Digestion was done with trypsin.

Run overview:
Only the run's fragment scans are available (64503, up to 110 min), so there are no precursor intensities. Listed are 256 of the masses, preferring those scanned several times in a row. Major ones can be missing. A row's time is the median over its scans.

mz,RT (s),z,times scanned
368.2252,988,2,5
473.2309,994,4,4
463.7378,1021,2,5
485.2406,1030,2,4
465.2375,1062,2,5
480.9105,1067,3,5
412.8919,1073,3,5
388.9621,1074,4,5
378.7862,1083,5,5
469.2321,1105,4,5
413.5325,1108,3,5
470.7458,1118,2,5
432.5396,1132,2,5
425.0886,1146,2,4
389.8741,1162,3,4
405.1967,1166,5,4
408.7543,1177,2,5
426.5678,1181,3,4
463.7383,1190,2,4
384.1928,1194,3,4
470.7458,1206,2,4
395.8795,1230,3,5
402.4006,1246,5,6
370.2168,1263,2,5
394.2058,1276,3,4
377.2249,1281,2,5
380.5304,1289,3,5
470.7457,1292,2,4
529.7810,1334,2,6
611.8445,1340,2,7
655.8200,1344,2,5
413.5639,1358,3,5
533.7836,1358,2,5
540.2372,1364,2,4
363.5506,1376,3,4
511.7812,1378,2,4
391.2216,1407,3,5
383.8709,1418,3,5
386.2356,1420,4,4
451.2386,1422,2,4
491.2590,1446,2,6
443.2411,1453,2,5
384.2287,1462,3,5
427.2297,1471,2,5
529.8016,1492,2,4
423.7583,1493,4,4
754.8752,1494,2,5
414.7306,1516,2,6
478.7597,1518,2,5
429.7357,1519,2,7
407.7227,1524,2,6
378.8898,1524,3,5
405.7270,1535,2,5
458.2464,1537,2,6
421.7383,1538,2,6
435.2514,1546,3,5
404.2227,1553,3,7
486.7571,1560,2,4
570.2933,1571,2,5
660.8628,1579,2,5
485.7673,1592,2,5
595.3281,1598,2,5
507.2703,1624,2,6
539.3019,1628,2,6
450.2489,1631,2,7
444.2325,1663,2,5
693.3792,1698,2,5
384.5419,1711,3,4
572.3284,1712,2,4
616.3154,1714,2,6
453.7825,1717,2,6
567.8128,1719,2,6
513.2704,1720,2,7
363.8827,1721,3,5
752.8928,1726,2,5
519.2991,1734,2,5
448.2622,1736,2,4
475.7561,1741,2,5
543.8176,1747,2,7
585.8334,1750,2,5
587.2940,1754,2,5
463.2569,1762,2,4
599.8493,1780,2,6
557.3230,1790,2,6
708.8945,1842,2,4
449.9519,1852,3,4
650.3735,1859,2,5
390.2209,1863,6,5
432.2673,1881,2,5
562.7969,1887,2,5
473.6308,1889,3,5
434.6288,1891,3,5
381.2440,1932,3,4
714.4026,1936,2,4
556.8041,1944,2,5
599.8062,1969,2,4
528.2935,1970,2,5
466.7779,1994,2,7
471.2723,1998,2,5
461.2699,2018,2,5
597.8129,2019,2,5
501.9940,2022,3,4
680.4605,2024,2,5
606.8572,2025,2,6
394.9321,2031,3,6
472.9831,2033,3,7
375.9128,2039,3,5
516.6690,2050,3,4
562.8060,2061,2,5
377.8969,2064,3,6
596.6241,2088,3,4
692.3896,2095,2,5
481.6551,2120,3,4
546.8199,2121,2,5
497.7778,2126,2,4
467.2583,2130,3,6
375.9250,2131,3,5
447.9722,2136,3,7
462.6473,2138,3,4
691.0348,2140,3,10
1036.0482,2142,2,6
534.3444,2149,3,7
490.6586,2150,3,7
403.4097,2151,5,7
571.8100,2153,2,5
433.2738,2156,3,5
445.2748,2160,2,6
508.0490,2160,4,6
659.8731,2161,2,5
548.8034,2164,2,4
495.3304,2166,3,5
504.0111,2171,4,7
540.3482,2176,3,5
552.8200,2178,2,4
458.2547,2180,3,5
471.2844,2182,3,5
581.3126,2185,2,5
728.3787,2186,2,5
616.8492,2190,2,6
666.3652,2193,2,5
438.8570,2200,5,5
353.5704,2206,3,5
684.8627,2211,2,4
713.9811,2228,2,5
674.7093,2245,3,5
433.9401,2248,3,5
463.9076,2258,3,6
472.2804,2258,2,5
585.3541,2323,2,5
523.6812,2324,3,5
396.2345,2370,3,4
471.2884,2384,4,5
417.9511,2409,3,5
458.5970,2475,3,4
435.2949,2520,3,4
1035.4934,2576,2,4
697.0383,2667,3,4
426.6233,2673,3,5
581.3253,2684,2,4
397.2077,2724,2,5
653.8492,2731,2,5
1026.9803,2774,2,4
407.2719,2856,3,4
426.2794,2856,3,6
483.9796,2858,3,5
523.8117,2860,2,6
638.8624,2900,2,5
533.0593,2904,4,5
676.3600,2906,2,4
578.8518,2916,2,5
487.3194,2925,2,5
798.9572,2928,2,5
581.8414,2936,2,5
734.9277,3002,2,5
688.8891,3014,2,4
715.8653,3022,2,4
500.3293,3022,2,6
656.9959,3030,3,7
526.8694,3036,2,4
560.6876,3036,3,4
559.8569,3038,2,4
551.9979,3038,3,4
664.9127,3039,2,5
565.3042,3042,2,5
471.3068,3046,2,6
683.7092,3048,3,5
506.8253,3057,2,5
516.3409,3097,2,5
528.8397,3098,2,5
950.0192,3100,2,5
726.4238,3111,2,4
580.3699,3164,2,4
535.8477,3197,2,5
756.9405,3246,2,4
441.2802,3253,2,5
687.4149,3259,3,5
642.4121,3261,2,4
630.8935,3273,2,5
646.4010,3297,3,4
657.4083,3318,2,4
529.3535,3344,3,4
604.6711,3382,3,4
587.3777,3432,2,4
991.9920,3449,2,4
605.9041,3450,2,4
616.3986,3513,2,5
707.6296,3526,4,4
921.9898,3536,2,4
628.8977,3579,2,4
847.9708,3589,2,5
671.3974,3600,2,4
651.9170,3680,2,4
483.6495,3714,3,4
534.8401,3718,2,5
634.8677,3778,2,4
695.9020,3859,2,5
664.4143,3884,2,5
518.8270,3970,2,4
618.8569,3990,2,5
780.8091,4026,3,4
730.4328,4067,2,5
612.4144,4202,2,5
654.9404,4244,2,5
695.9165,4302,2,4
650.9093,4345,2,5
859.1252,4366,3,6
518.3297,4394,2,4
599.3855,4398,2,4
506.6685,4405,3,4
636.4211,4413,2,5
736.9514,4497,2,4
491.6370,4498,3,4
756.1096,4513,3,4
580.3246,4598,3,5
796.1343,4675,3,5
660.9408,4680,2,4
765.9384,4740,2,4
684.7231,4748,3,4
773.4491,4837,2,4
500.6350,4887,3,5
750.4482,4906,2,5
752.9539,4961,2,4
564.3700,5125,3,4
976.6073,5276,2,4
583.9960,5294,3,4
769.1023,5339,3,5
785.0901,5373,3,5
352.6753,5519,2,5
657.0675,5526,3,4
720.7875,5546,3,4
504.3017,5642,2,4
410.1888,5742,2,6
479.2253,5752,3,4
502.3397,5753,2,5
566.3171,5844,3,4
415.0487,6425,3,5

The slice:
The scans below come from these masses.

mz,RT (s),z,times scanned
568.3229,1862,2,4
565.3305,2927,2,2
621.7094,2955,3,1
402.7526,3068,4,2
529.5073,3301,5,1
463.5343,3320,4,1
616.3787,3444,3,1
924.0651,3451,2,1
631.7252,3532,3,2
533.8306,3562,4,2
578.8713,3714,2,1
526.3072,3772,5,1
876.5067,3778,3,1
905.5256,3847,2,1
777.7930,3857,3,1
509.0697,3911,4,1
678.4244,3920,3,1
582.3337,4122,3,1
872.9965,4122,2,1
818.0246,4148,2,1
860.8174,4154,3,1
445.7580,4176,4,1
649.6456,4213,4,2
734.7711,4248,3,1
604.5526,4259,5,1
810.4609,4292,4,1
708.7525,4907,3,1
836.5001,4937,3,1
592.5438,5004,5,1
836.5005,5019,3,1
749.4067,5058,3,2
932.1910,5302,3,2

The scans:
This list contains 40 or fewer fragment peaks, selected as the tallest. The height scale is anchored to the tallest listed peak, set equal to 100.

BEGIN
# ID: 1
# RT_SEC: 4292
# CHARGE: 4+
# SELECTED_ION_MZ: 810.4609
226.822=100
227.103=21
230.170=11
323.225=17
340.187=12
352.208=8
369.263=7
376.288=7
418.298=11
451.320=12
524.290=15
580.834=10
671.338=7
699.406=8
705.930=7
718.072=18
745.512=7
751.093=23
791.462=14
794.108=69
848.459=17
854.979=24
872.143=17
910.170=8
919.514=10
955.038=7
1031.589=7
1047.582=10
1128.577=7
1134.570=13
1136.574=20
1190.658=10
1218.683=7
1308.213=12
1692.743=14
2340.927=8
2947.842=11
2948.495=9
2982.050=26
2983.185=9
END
Candidate sequences: {"[TMTpro]-LQSSAQQIGISLPHSLEDM[Oxidation]K[TMTpro]K[TMTpro]": 0.90}
Fragment assignments: y(1) = 451.320, y(9)++ = 854.979, y(11)++ = 955.038, b(1) = 418.298, b(5) = 791.462, b(6) = 919.514, b(7) = 1047.582

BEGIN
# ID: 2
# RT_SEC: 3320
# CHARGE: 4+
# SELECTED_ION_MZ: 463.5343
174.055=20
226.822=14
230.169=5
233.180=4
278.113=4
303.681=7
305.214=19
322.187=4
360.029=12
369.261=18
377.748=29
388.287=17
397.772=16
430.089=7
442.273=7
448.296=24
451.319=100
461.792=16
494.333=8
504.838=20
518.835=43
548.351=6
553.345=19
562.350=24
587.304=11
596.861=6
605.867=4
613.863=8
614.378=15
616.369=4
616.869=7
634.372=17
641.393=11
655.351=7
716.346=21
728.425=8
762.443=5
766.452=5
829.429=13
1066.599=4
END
Candidate sequences: {"[TMTpro]-K[TMTpro]GEISSW[Trp->Kynurenin]K[TMTpro]": 0.90}
Fragment assignments: y(1) = 451.319, y(2) = 641.393, y(3) = 728.425, b(1)++ = 369.261, b(2)++ = 397.772, b(4)++ = 518.835, b(5)++ = 562.350, b(6)++ = 605.867, b(5)-H2O++ = 553.345, b(6)-H2O++ = 596.861, internal-SW[Trp->Kynurenin] = 278.113, whole tag = 305.214

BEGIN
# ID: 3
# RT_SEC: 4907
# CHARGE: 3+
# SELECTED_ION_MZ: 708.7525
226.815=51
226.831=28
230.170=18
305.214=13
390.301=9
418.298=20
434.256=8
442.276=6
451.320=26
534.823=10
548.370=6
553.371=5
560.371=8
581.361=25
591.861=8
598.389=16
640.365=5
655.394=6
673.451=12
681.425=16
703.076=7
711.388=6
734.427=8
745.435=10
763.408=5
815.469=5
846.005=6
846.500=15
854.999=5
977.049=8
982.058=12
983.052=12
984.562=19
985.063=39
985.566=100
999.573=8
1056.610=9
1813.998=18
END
Candidate sequences: {"[TMTpro]-EMAK[TMTpro]IQSAIQAVAR": 0.75, "none of these": 0.25}
Fragment assignments: y(8) = 815.469, y(10) = 1056.610, y(13)++ = 846.005, b(1) = 434.256, b(4)++ = 534.823, b(6)++ = 655.394, b(8)++ = 734.427, b(10)++ = 854.999, precursor-NH3+++ = 703.076, whole tag = 305.214

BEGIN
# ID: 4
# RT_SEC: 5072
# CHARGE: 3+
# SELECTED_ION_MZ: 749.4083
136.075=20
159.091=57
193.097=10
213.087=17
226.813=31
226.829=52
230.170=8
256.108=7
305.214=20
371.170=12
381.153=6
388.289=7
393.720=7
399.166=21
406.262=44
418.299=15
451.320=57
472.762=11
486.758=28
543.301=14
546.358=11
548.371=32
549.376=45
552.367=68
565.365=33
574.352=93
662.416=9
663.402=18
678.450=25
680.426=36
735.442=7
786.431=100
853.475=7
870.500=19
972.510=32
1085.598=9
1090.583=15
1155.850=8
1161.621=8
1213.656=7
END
Candidate sequences: {"[TMTpro]-TPAPDWLAGYW[Trp->Kynurenin]QTK[TMTpro]": 0.90}
Fragment assignments: y(1) = 451.320, y(2) = 552.367, y(3) = 680.426, y(4) = 870.500, y(6) = 1090.583, y(7) = 1161.621, b(1) = 406.262, b(3) = 574.352, b(5) = 786.431, b(6) = 972.510, b(7) = 1085.598, b(9) = 1213.656, y(3)-H2O = 662.416, y(3)-NH3 = 663.402, y(4)-NH3 = 853.475, a(3) = 546.358, internal-PD = 213.087, internal-PDW = 399.166, immonium Y = 136.075, immonium W = 159.091, whole tag = 305.214

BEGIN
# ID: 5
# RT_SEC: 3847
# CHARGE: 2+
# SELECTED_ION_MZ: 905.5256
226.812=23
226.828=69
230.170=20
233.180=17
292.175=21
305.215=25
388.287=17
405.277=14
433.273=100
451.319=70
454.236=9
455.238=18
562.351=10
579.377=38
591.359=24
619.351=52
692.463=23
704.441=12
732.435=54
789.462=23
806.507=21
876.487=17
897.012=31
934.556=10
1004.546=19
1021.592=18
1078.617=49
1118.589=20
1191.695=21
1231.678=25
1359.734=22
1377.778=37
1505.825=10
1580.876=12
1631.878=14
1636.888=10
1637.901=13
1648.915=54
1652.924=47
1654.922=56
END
Candidate sequences: {"[TMTpro]-QWLGSQNLQK[TMTpro]": 0.99}
Fragment assignments: y(1) = 451.319, y(2) = 579.377, y(3) = 692.463, y(4) = 806.507, y(5) = 934.556, y(6) = 1021.592, y(7) = 1078.617, y(8) = 1191.695, y(9) = 1377.778, b(1) = 433.273, b(2) = 619.351, b(3) = 732.435, b(4) = 789.462, b(5) = 876.487, b(6) = 1004.546, b(7) = 1118.589, b(8) = 1231.678, b(9) = 1359.734, y(2)-NH3 = 562.351, a(1) = 405.277, a(2) = 591.359, a(3) = 704.441, precursor-NH3++ = 897.012, whole tag = 305.215

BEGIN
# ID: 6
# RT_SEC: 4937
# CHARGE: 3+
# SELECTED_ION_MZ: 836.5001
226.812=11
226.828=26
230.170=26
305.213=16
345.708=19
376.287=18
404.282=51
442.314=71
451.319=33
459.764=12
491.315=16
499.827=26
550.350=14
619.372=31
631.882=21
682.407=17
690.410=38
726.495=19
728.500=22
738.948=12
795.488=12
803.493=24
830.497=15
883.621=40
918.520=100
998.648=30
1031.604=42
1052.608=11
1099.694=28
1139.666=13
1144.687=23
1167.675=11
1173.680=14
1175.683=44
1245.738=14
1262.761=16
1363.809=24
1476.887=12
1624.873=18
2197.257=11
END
Candidate sequences: {"[TMTpro]-VSQALDILTYTN[Deamidated]K[TMTpro]K[TMTpro]": 0.99}
Fragment assignments: y(1) = 451.319, y(2) = 883.621, y(2)++ = 442.314, y(3) = 998.648, y(3)++ = 499.827, y(4) = 1099.694, y(4)++ = 550.350, y(5) = 1262.761, y(5)++ = 631.882, y(6) = 1363.809, y(6)++ = 682.407, y(7) = 1476.887, y(7)++ = 738.948, y(8)++ = 795.488, y(13)++ = 1052.608, b(1) = 404.282, b(2) = 491.315, b(3) = 619.372, b(4) = 690.410, b(5) = 803.493, b(6) = 918.520, b(7) = 1031.604, b(8) = 1144.687, b(9) = 1245.738, b(12) = 1624.873, a(1) = 376.287, precursor-H2O+++ = 830.497, whole tag = 305.213

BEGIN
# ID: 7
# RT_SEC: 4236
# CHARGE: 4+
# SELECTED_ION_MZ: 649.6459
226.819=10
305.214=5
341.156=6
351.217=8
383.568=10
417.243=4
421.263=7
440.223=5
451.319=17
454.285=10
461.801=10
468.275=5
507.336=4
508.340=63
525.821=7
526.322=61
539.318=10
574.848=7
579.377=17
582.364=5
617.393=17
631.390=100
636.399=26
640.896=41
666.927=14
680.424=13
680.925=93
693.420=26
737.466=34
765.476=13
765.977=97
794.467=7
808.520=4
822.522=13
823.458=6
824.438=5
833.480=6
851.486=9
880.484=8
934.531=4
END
Candidate sequences: {"[TMTpro]-ANK[TMTpro]EPLVLGITGTGGAGK[TMTpro]": 0.99}
Fragment assignments: y(1) = 451.319, y(2) = 508.340, y(3) = 579.377, y(4) = 636.399, y(5) = 693.420, y(6) = 794.467, y(7) = 851.486, b(3)++ = 461.801, b(4)++ = 526.322, b(5)++ = 574.848, b(6)++ = 631.390, b(7)++ = 680.925, b(8)++ = 737.466, b(9)++ = 765.977, b(10)++ = 822.522, y(7)-H2O = 833.480, y(7)-H2O++ = 417.243, y(8)-H2O = 934.531, whole tag = 305.214
Likely also present: [TMTpro]-YAVGQGPM[Oxidation]WVVVNAH/3 at m/z 650.01, with y(3) = 341.156, y(4) = 440.223, b(5) = 823.458, y(7) = 824.438, b(6) = 880.484

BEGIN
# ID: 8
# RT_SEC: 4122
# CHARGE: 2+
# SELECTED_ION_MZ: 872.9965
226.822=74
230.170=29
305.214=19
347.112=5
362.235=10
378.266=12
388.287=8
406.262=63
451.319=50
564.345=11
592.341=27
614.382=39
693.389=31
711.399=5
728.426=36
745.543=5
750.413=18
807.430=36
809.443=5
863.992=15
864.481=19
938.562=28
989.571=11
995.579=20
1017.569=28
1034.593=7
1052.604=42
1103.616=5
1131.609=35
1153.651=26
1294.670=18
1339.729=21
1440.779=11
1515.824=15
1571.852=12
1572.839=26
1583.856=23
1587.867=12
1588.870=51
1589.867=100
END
Candidate sequences: {"[TMTpro]-TWTGGPLNYK[TMTpro]": 0.99}
Fragment assignments: y(1) = 451.319, y(2) = 614.382, y(3) = 728.426, y(5) = 938.562, y(6) = 995.579, y(7) = 1052.604, y(8) = 1153.651, y(9) = 1339.729, b(1) = 406.262, b(2) = 592.341, b(3) = 693.389, b(4) = 750.413, b(5) = 807.430, b(7) = 1017.569, b(8) = 1131.609, b(9) = 1294.670, y(3)-NH3 = 711.399, a(1) = 378.266, a(2) = 564.345, a(7) = 989.571, a(8) = 1103.616, precursor-H2O++ = 863.992, precursor-NH3++ = 864.481, whole tag = 305.214

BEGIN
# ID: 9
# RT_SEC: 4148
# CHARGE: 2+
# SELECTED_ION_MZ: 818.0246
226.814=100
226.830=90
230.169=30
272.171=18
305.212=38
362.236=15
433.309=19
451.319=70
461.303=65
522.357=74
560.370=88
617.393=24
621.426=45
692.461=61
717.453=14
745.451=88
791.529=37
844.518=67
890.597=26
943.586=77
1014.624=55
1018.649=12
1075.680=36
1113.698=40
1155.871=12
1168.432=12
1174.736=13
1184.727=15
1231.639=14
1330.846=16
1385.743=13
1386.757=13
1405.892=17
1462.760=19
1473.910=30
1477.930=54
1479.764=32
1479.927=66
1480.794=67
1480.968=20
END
Candidate sequences: {"[TMTpro]-GVVGQVVAVAK[TMTpro]": 0.99}
Fragment assignments: y(1) = 451.319, y(2) = 522.357, y(3) = 621.426, y(4) = 692.461, y(5) = 791.529, y(6) = 890.597, y(7) = 1018.649, y(8) = 1075.680, y(9) = 1174.736, b(1) = 362.236, b(2) = 461.303, b(3) = 560.370, b(4) = 617.393, b(5) = 745.451, b(6) = 844.518, b(7) = 943.586, b(8) = 1014.624, b(9) = 1113.698, b(10) = 1184.727, a(2) = 433.309, a(5) = 717.453, whole tag = 305.212

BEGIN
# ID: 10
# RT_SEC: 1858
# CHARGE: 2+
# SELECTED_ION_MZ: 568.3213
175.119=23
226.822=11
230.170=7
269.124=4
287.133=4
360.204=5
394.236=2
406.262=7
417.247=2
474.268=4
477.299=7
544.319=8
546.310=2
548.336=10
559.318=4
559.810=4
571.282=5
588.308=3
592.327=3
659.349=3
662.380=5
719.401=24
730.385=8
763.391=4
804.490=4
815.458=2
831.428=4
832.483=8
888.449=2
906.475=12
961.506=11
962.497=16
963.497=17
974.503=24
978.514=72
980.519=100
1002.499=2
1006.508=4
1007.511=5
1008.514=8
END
Candidate sequences: {"[TMTpro]-TAANGIER": 0.60, "[TMTpro]-TAANGLER": 0.35}
Leucine and isoleucine cannot be told apart here.
Fragment assignments (best match): y(1) = 175.119, y(3) = 417.247, y(4) = 474.268, y(5) = 588.308, y(6) = 659.349, y(7) = 730.385, b(1) = 406.262, b(2) = 477.299, b(3) = 548.336, b(4) = 662.380, b(5) = 719.401, b(6) = 832.483, y(2)-NH3 = 287.133, y(5)-NH3 = 571.282, b(6)-NH3 = 815.458, a(6) = 804.490, precursor-H2O++ = 559.318, precursor-NH3++ = 559.810

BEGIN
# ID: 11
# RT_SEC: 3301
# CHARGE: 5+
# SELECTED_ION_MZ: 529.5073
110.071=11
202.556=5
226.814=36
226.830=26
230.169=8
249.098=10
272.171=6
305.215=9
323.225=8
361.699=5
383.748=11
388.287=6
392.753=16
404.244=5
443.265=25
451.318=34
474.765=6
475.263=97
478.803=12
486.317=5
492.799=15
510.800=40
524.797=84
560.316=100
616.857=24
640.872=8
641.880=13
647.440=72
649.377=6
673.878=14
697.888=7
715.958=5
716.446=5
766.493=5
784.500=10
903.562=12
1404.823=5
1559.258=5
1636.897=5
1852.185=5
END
Candidate sequences: {"[TMTpro]-RNM[Oxidation]INVALNNGTLQHPVK[TMTpro]": 0.99}
Fragment assignments: y(1) = 451.318, y(3) = 647.440, y(4) = 784.500, y(4)++ = 392.753, y(9)++ = 649.377, b(3)++ = 361.699, b(5)++ = 475.263, b(6)++ = 524.797, b(7)++ = 560.316, b(8)++ = 616.857, b(9)++ = 673.878, y(4)-H2O = 766.493, y(9)-NH3++ = 640.872, y(10)-NH3++ = 697.888, immonium H = 110.071, whole tag = 305.215

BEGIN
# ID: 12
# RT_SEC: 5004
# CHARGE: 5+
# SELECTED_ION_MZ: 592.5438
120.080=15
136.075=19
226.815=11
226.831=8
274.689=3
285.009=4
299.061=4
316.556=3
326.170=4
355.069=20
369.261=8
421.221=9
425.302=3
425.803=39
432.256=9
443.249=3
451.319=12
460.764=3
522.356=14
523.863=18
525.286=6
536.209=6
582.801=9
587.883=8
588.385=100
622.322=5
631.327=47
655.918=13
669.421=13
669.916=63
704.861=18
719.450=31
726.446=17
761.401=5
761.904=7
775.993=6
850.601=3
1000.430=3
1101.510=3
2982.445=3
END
Candidate sequences: {"[TMTpro]-K[TMTpro]IPVEYVLFPDEGHGFAK[TMTpro]": 0.99}
Fragment assignments: y(1) = 451.319, y(2) = 522.356, y(3) = 669.421, y(4) = 726.446, y(5)++ = 432.256, y(6)++ = 460.764, y(7)++ = 525.286, y(8)++ = 582.801, y(9)++ = 631.327, y(9)+++ = 421.221, y(10)++ = 704.861, y(11)++ = 761.401, b(1)++ = 369.261, b(2) = 850.601, b(2)++ = 425.803, b(4)++ = 523.863, b(5)++ = 588.385, b(6)++ = 669.916, b(7)++ = 719.450, b(8)++ = 775.993, y(9)-H2O++ = 622.322, internal-PVE = 326.170, internal-PDEGH = 536.209, immonium F = 120.080, immonium Y = 136.075, y(11)++ 13C = 761.904

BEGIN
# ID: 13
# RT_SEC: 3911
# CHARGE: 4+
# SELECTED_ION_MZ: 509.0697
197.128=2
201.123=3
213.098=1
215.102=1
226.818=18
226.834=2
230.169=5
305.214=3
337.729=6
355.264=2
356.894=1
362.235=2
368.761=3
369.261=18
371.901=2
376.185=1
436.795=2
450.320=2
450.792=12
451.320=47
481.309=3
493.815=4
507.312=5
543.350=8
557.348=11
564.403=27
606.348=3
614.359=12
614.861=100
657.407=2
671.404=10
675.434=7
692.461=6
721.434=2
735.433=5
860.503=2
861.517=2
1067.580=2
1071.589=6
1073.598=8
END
Candidate sequences: {"[TMTpro]-K[TMTpro]YNVDIQIK[TMTpro]": 0.99}
Fragment assignments: y(1) = 451.320, y(2) = 564.403, y(3) = 692.461, b(1)++ = 369.261, b(2)++ = 450.792, b(4)++ = 557.348, b(5)++ = 614.861, b(6)++ = 671.404, b(7)++ = 735.433, y(3)-NH3 = 675.434, b(5)-NH3++ = 606.348, internal-VD = 215.102, whole tag = 305.214

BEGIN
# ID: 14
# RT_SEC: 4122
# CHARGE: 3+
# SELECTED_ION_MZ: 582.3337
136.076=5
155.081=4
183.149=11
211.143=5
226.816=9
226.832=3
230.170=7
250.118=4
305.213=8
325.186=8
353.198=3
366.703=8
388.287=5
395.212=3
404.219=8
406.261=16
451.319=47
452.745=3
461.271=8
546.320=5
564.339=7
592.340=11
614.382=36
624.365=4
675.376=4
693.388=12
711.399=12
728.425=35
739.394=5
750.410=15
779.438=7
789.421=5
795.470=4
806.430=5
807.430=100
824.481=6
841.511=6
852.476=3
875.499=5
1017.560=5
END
Same neutral mass as scan 8, in a different charge state and at about the same time. Recurring here: that scan's b(2), b(3), b(4), b(5), b(7), y(1), y(2) and y(3).
Candidate sequences: {"[TMTpro]-TWTGGPLNYK[TMTpro]": 0.99}
Fragment assignments: y(1) = 451.319, y(2) = 614.382, y(3) = 728.425, y(4) = 841.511, b(1) = 406.261, b(2) = 592.340, b(3) = 693.388, b(4) = 750.410, b(5) = 807.430, b(7) = 1017.560, y(3)-NH3 = 711.399, y(4)-NH3 = 824.481, y(5)-NH3++ = 461.271, b(3)-H2O = 675.376, b(5)-H2O = 789.421, a(5) = 779.438, internal-GP = 155.081, internal-PL-CO = 183.149, internal-PL = 211.143, internal-PLN = 325.186, immonium Y = 136.076, whole tag = 305.213

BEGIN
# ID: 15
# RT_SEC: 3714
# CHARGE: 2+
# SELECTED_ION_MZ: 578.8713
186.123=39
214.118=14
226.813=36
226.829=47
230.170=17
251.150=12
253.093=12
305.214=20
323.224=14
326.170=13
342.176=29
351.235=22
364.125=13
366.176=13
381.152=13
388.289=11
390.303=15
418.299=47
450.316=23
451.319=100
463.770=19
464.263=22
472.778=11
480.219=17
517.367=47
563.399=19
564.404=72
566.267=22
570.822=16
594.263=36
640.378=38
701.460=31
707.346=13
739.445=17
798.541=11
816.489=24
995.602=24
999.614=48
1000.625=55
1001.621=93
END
Candidate sequences: {"[TMTpro]-LVPIAPSR": 0.90}
Fragment assignments: y(6) = 640.378, y(7) = 739.445, b(1) = 418.299, b(2) = 517.367, b(5) = 798.541, y(3)-NH3 = 342.176, a(1) = 390.303, whole tag = 305.214

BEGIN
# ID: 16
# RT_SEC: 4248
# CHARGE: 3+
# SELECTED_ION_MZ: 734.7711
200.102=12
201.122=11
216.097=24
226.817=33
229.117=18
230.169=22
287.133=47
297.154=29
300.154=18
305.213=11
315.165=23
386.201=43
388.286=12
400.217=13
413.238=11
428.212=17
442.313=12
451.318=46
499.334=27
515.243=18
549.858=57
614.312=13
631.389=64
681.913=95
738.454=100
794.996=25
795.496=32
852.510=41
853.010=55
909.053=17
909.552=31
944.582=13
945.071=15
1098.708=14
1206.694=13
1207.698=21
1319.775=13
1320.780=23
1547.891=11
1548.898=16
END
Candidate sequences: {"VSQALDILTYTNK[TMTpro]K[TMTpro]": 0.99}
Fragment assignments: y(1) = 451.318, y(2)++ = 442.313, y(3)++ = 499.334, y(4) = 1098.708, y(4)++ = 549.858, y(5)++ = 631.389, y(6)++ = 681.913, y(7)++ = 738.454, y(8)++ = 794.996, y(9)++ = 852.510, y(10)++ = 909.053, b(3) = 315.165, b(4) = 386.201, b(6) = 614.312, b(3)-H2O = 297.154, internal-QA = 200.102, internal-LD-CO = 201.122, internal-SQ = 216.097, internal-LD = 229.117, internal-SQA = 287.133, internal-ALD = 300.154, internal-SQAL = 400.217, internal-ALDI = 413.238, internal-QALD = 428.212, whole tag = 305.213, y(8)++ 13C = 795.496, y(9)++ 13C = 853.010, y(10)++ 13C = 909.552

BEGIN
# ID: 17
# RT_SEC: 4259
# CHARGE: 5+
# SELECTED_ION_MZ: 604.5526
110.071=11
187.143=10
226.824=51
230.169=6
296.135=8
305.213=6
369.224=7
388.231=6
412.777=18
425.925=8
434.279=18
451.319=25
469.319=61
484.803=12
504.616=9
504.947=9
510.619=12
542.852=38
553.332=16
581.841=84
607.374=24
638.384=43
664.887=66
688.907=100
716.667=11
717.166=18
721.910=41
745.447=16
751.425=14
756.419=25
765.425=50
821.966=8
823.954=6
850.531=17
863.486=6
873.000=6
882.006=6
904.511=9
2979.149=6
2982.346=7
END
Candidate sequences: {"[TMTpro]-SK[TMTpro]IFEDNSLTIGHTPLVRLNR": 0.99}
Fragment assignments: y(7)++ = 434.279, y(8)++ = 484.803, y(9)++ = 553.332, y(9)+++ = 369.224, y(10)++ = 581.841, y(10)+++ = 388.231, y(11)++ = 638.384, y(11)+++ = 425.925, y(12)++ = 688.907, y(13)++ = 745.447, b(2)++ = 412.777, b(3)++ = 469.319, b(4)++ = 542.852, b(5)++ = 607.374, b(6)++ = 664.887, b(7)++ = 721.910, b(8)++ = 765.425, b(9)++ = 821.966, y(7)-NH3 = 850.531, b(8)-H2O++ = 756.419, b(10)-H2O++ = 863.486, internal-GHT = 296.135, immonium H = 110.071, whole tag = 305.213

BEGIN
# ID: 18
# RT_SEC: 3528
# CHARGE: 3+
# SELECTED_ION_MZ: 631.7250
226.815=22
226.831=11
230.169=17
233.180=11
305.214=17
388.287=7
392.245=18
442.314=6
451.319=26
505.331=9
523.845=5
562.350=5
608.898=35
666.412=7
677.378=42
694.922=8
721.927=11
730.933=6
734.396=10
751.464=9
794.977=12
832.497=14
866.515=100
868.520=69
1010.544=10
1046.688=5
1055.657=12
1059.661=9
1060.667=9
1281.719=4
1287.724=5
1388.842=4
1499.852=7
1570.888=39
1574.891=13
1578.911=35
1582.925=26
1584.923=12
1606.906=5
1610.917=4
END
Candidate sequences: {"[TMTpro]-SLGDGLYK[TMTpro]K[TMTpro]": 0.99}
Fragment assignments: y(1) = 451.319, y(2)++ = 442.314, y(3) = 1046.688, y(3)++ = 523.845, y(5)++ = 608.898, y(6)++ = 666.412, y(7) = 1388.842, y(7)++ = 694.922, y(8)++ = 751.464, b(1) = 392.245, b(2) = 505.331, b(3) = 562.350, b(4) = 677.378, b(5) = 734.396, b(7) = 1010.544, b(8)++ = 721.927, whole tag = 305.214

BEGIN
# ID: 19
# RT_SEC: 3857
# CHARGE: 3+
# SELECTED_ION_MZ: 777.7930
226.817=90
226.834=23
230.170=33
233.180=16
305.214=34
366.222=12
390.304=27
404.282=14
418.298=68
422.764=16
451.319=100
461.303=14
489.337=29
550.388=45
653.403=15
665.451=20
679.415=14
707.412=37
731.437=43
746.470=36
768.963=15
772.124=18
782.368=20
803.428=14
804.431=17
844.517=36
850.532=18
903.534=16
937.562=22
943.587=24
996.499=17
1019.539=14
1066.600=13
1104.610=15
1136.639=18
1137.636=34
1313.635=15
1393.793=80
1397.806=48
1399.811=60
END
Candidate sequences: {"[TMTpro]-LANAGIVVSAGHSNATLK[TMTpro]": 0.99}
Fragment assignments: y(1) = 451.319, y(3) = 665.451, y(5) = 850.532, y(6) = 937.562, b(1) = 418.298, b(2) = 489.337, b(5) = 731.437, b(6) = 844.517, b(7) = 943.587, a(1) = 390.304, precursor-NH3+++ = 772.124, whole tag = 305.214

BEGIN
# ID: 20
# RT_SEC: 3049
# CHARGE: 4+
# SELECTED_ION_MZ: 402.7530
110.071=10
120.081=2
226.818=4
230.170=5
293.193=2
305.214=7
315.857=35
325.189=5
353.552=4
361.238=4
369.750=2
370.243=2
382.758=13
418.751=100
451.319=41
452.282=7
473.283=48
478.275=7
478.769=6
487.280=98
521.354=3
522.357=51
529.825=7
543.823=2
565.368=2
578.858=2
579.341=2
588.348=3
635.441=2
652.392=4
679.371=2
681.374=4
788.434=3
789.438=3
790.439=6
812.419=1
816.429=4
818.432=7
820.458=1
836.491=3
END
Candidate sequences: {"[TMTpro]-FIRDHIAK[TMTpro]": 0.99}
Fragment assignments: y(1) = 451.319, y(2) = 522.357, y(3) = 635.441, y(7)++ = 578.858, b(1) = 452.282, b(2) = 565.368, b(3)++ = 361.238, b(4) = 836.491, b(4)++ = 418.751, b(5)++ = 487.280, b(5)+++ = 325.189, b(6)++ = 543.823, b(7)++ = 579.341, b(5)-H2O++ = 478.275, b(5)-NH3++ = 478.769, immonium H = 110.071, immonium F = 120.081, whole tag = 305.214

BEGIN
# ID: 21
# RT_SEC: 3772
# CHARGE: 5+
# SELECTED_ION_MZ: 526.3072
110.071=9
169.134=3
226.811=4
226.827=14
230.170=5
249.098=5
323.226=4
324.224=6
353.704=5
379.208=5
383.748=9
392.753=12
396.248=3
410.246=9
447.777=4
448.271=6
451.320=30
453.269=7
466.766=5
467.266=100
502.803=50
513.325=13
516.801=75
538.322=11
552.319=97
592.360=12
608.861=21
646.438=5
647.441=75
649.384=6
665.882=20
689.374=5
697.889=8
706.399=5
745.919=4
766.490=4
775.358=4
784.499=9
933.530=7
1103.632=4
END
Compared with scan 11, this peptide measures about 16.00 Da lighter. Shared peaks include that scan's y(1), y(3), y(4), y(4)++ and y(9)++. Shifted by that mass, divided by the ion's charge: scan 11's b(3)++ to 353.704, b(5)++ to 467.266, b(6)++ to 516.801, b(7)++ to 552.319, b(8)++ to 608.861.
Candidate sequences: {"[TMTpro]-RNMINVALNNGTLQHPVK[TMTpro]": 0.99}
Fragment assignments: y(1) = 451.320, y(3) = 647.441, y(3)++ = 324.224, y(4) = 784.499, y(4)++ = 392.753, y(6)++ = 513.325, y(8)++ = 592.360, y(9)++ = 649.384, b(3) = 706.399, b(3)++ = 353.704, b(4)++ = 410.246, b(5) = 933.530, b(5)++ = 467.266, b(6)++ = 516.801, b(7) = 1103.632, b(7)++ = 552.319, b(8)++ = 608.861, b(9)++ = 665.882, y(4)-H2O = 766.490, y(5)-NH3++ = 448.271, y(10)-NH3++ = 697.889, b(3)-NH3 = 689.374, internal-LQH = 379.208, immonium H = 110.071

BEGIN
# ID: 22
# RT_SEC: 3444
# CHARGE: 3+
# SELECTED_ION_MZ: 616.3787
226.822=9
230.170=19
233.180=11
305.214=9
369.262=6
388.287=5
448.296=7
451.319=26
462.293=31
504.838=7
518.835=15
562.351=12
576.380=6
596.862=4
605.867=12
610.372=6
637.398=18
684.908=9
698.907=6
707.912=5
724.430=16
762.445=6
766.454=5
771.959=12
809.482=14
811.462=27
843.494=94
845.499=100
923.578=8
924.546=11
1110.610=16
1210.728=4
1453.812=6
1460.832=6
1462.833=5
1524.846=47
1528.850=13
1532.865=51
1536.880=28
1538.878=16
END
Compared with scan 2, this peptide measures about 3.99 Da lighter. Recurring here: that scan's b(1)++, b(4)++, b(5)++, b(6)++ and y(1). Shifted by that mass: that scan's y(2) to 637.398, y(3) to 724.430.
Candidate sequences: {"[TMTpro]-K[TMTpro]GEISSWK[TMTpro]": 0.99}
Fragment assignments: y(1) = 451.319, y(2) = 637.398, y(3) = 724.430, y(4) = 811.462, y(5) = 924.546, y(7) = 1110.610, b(1)++ = 369.262, b(3) = 923.578, b(3)++ = 462.293, b(4)++ = 518.835, b(5)++ = 562.351, b(6) = 1210.728, b(6)++ = 605.867, b(7)++ = 698.907, b(6)-H2O++ = 596.862, precursor-H2O+++ = 610.372, whole tag = 305.214

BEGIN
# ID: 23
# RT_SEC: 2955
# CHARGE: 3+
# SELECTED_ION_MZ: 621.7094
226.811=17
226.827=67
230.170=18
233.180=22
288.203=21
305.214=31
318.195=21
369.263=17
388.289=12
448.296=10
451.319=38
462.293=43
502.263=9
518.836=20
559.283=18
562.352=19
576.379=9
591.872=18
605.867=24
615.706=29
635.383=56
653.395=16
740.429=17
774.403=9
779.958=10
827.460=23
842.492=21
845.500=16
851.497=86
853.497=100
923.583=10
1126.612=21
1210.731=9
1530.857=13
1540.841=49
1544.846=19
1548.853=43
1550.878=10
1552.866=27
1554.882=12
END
Against scan 22, this peptide measures about 15.99 Da heavier. Recurring here: scan 22's b(1)++, b(3), b(3)++, b(4)++, b(5)++, b(6), b(6)++ and y(1). Shifted by that mass: that scan's y(2) to 653.395, y(3) to 740.429, y(4) to 827.460, y(7) to 1126.612.
Candidate sequences: {"[TMTpro]-K[TMTpro]GEISSW[Oxidation]K[TMTpro]": 0.90}
Fragment assignments: y(1) = 451.319, y(2) = 653.395, y(3) = 740.429, y(4) = 827.460, y(7) = 1126.612, b(1)++ = 369.263, b(3) = 923.583, b(3)++ = 462.293, b(4)++ = 518.836, b(5)++ = 562.352, b(6) = 1210.731, b(6)++ = 605.867, y(2)-H2O = 635.383, precursor-H2O+++ = 615.706, whole tag = 305.214

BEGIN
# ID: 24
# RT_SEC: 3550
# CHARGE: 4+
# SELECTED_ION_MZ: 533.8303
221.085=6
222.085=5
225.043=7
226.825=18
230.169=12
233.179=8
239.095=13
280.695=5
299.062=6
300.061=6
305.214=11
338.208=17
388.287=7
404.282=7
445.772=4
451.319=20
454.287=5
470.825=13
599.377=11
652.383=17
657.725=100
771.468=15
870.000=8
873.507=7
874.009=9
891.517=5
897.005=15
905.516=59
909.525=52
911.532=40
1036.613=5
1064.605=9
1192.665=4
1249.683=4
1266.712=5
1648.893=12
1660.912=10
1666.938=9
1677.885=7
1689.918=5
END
Candidate sequences: {"[TMTpro]-VRDLFEQGK[TMTpro]K[TMTpro]": 0.99}
Fragment assignments: y(1) = 451.319, y(3)++ = 470.825, y(5)++ = 599.377, b(1) = 404.282, b(2)++ = 280.695, b(3)++ = 338.208, b(6) = 1064.605, b(7) = 1192.665, b(8) = 1249.683, b(4)-NH3 = 771.468, a(6) = 1036.613, whole tag = 305.214

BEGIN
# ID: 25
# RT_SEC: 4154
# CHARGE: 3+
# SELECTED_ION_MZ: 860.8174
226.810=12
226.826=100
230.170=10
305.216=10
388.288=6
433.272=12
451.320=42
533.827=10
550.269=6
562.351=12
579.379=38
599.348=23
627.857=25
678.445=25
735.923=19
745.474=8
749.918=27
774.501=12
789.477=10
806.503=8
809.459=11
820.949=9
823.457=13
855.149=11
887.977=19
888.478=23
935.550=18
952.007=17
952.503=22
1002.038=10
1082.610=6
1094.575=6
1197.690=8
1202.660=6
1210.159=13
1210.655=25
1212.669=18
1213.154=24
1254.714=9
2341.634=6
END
Candidate sequences: {"[TMTpro]-QK[TMTpro]NSMGPFFEQVQK[TMTpro]": 0.99}
Fragment assignments: y(1) = 451.320, y(2) = 579.379, y(3) = 678.445, y(4) = 806.503, y(5) = 935.550, y(6) = 1082.610, b(1) = 433.272, b(4)++ = 533.827, b(5) = 1197.690, b(5)++ = 599.348, b(6) = 1254.714, b(6)++ = 627.857, b(8)++ = 749.918, b(9)++ = 823.457, b(10)++ = 887.977, b(11)++ = 952.007, y(2)-NH3 = 562.351, y(4)-NH3 = 789.477, y(7)-NH3 = 1212.669, precursor-NH3+++ = 855.149, whole tag = 305.216, b(10)++ 13C = 888.478, b(11)++ 13C = 952.503

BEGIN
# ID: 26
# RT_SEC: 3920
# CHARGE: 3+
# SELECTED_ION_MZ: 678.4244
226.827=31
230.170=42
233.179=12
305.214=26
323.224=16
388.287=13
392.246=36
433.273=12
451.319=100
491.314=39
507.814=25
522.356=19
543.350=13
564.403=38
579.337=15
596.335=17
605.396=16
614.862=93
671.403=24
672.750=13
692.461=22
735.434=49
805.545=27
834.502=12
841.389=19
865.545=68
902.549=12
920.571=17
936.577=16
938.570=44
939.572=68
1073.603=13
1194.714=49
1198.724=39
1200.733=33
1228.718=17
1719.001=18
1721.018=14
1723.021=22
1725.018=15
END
Same neutral mass as scan 13, at another charge and at about the same time. The peaks in common include scan 13's b(5)++, b(6)++, b(7)++, y(1), y(2) and y(3).
Candidate sequences: {"[TMTpro]-K[TMTpro]YNVDIQIK[TMTpro]": 0.99}
Fragment assignments: y(1) = 451.319, y(2) = 564.403, y(3) = 692.461, y(4) = 805.545, y(5) = 920.571, b(3)++ = 507.814, b(5) = 1228.718, b(5)++ = 614.862, b(6)++ = 671.403, b(7)++ = 735.434, precursor-NH3+++ = 672.750, whole tag = 305.214

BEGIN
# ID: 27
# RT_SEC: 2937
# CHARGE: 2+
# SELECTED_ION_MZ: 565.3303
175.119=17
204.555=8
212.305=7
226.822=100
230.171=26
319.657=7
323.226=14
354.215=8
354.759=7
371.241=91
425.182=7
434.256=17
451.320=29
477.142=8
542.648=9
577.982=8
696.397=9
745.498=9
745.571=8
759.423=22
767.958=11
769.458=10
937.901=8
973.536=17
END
Candidate sequences: {"[TMTpro]-EPLDPVR": 0.70, "none of these": 0.30}
Fragment assignments: y(1) = 175.119, y(3) = 371.241, y(6) = 696.397, b(1) = 434.256, b(4) = 759.423, y(3)-NH3 = 354.215

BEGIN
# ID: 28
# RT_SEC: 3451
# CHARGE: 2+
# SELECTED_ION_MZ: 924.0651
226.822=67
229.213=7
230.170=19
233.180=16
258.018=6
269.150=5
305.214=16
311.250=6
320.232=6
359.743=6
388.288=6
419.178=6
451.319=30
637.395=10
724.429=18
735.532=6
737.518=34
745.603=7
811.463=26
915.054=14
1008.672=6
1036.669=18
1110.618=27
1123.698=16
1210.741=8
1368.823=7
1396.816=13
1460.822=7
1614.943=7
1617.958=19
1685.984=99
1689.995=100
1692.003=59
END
The same neutral mass as scan 22, at another charge and at about the same time. The peaks in common include that scan's b(6), y(1), y(2), y(3), y(4) and y(7).
Candidate sequences: {"[TMTpro]-K[TMTpro]GEISSWK[TMTpro]": 0.99}
Fragment assignments: y(1) = 451.319, y(2) = 637.395, y(3) = 724.429, y(4) = 811.463, y(7) = 1110.618, b(1) = 737.518, b(4) = 1036.669, b(5) = 1123.698, b(6) = 1210.741, b(7) = 1396.816, a(4) = 1008.672, a(7) = 1368.823, precursor-H2O++ = 915.054, whole tag = 305.214

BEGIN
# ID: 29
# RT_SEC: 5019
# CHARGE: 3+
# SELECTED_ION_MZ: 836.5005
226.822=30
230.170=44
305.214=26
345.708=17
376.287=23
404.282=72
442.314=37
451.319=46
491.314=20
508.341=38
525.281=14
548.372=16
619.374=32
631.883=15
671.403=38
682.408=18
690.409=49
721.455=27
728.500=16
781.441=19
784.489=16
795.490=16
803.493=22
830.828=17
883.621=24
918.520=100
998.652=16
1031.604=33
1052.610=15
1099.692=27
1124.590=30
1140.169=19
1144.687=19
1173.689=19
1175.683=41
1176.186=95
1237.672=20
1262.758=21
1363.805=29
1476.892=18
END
Same precursor as scan 6. Recurring here: that scan's y(4), y(5), y(5)++, y(6), y(6)++, y(7), y(8)++ and y(13)++.
Candidate sequences: {"[TMTpro]-VSQALDILTYTN[Deamidated]K[TMTpro]K[TMTpro]": 0.99}
Fragment assignments: y(1) = 451.319, y(2) = 883.621, y(2)++ = 442.314, y(3) = 998.652, y(4) = 1099.692, y(5) = 1262.758, y(5)++ = 631.883, y(6) = 1363.805, y(6)++ = 682.408, y(7) = 1476.892, y(8)++ = 795.490, y(13)++ = 1052.610, b(1) = 404.282, b(2) = 491.314, b(3) = 619.374, b(4) = 690.409, b(5) = 803.493, b(6) = 918.520, b(7) = 1031.604, b(8) = 1144.687, a(1) = 376.287, precursor-NH3+++ = 830.828, whole tag = 305.214

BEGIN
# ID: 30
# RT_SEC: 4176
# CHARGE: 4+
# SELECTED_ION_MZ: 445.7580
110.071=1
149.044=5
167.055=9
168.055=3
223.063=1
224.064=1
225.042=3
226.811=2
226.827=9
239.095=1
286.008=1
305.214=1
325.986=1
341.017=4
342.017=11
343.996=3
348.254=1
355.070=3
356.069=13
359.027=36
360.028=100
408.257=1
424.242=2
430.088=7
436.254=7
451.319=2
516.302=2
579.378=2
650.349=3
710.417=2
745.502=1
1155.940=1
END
Candidate sequences: {"[TMTpro]-MVDVALHMQK[TMTpro]": 0.90}
Fragment assignments: y(1) = 451.319, y(2) = 579.378, y(3) = 710.417, y(4)++ = 424.242, y(6)++ = 516.302, b(1) = 436.254, b(3) = 650.349, a(1) = 408.257, immonium H = 110.071, whole tag = 305.214

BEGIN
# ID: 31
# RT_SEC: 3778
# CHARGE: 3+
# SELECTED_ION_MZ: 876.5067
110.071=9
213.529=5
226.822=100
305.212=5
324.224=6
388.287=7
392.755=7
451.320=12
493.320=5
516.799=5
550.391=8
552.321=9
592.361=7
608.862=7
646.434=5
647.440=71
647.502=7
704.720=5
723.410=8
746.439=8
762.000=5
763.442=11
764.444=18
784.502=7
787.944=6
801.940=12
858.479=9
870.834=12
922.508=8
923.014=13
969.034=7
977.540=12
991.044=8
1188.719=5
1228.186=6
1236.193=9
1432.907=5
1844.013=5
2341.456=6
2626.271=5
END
The same neutral mass as scan 21, in a different charge state and at about the same time. Shared peaks include scan 21's b(7)++, b(8)++, y(1), y(3), y(3)++, y(4), y(4)++ and y(8)++.
Candidate sequences: {"[TMTpro]-RNMINVALNNGTLQHPVK[TMTpro]": 0.99}
Fragment assignments: y(1) = 451.320, y(2) = 550.391, y(3) = 647.440, y(3)++ = 324.224, y(4) = 784.502, y(4)++ = 392.755, y(8)++ = 592.361, b(6)++ = 516.799, b(7)++ = 552.321, b(8)++ = 608.862, b(12)++ = 801.940, b(13)++ = 858.479, b(14) = 1844.013, b(14)++ = 922.508, b(15)++ = 991.044, precursor-NH3+++ = 870.834, immonium H = 110.071, whole tag = 305.212, b(14)++ 13C = 923.014

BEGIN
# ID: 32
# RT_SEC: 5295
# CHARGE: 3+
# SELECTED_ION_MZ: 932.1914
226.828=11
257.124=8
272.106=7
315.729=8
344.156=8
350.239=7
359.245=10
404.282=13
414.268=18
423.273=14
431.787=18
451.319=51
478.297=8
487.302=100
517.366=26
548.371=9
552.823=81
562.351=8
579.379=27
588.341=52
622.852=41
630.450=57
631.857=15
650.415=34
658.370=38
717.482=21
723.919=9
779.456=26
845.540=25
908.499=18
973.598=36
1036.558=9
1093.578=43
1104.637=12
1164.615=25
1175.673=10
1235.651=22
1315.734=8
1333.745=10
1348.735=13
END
Candidate sequences: {"[TMTpro]-VILSQQMASAIIAAGQEEAQK[TMTpro]": 0.99}
Fragment assignments: y(1) = 451.319, y(2) = 579.379, y(3) = 650.415, y(4) = 779.456, y(5) = 908.499, y(6) = 1036.558, y(7) = 1093.578, y(8) = 1164.615, y(9) = 1235.651, y(10) = 1348.735, b(1) = 404.282, b(2) = 517.366, b(3) = 630.450, b(4) = 717.482, b(5) = 845.540, b(6) = 973.598, b(7) = 1104.637, b(8) = 1175.673, b(10) = 1333.745, y(2)-NH3 = 562.351, b(10)-H2O = 1315.734, internal-QQ = 257.124, internal-SQQ = 344.156

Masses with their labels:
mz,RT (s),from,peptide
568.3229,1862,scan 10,[TMTpro]-TAANGIER (I or L uncertain)
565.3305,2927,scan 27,[TMTpro]-EPLDPVR (uncertain)
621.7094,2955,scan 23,[TMTpro]-K[TMTpro]GEISSW[Oxidation]K[TMTpro]
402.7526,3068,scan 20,[TMTpro]-FIRDHIAK[TMTpro]
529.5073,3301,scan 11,[TMTpro]-RNM[Oxidation]INVALNNGTLQHPVK[TMTpro]
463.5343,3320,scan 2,[TMTpro]-K[TMTpro]GEISSW[Trp->Kynurenin]K[TMTpro]
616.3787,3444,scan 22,[TMTpro]-K[TMTpro]GEISSWK[TMTpro]
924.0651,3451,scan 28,[TMTpro]-K[TMTpro]GEISSWK[TMTpro]
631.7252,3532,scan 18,[TMTpro]-SLGDGLYK[TMTpro]K[TMTpro]
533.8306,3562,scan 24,[TMTpro]-VRDLFEQGK[TMTpro]K[TMTpro]
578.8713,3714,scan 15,[TMTpro]-LVPIAPSR
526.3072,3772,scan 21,[TMTpro]-RNMINVALNNGTLQHPVK[TMTpro]
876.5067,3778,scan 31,[TMTpro]-RNMINVALNNGTLQHPVK[TMTpro]
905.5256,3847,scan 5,[TMTpro]-QWLGSQNLQK[TMTpro]
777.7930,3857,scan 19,[TMTpro]-LANAGIVVSAGHSNATLK[TMTpro]
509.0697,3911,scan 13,[TMTpro]-K[TMTpro]YNVDIQIK[TMTpro]
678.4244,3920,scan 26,[TMTpro]-K[TMTpro]YNVDIQIK[TMTpro]
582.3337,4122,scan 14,[TMTpro]-TWTGGPLNYK[TMTpro]
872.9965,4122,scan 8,[TMTpro]-TWTGGPLNYK[TMTpro]
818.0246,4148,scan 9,[TMTpro]-GVVGQVVAVAK[TMTpro]
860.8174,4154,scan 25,[TMTpro]-QK[TMTpro]NSMGPFFEQVQK[TMTpro]
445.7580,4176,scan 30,[TMTpro]-MVDVALHMQK[TMTpro]
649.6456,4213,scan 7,[TMTpro]-ANK[TMTpro]EPLVLGITGTGGAGK[TMTpro]
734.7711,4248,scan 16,VSQALDILTYTNK[TMTpro]K[TMTpro]
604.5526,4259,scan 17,[TMTpro]-SK[TMTpro]IFEDNSLTIGHTPLVRLNR
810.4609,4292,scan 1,[TMTpro]-LQSSAQQIGISLPHSLEDM[Oxidation]K[TMTpro]K[TMTpro]
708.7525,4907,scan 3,[TMTpro]-EMAK[TMTpro]IQSAIQAVAR (uncertain)
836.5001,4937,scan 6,[TMTpro]-VSQALDILTYTN[Deamidated]K[TMTpro]K[TMTpro]
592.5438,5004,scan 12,[TMTpro]-K[TMTpro]IPVEYVLFPDEGHGFAK[TMTpro]
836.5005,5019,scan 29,[TMTpro]-VSQALDILTYTN[Deamidated]K[TMTpro]K[TMTpro]
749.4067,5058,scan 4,[TMTpro]-TPAPDWLAGYW[Trp->Kynurenin]QTK[TMTpro]
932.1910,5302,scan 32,[TMTpro]-VILSQQMASAIIAAGQEEAQK[TMTpro]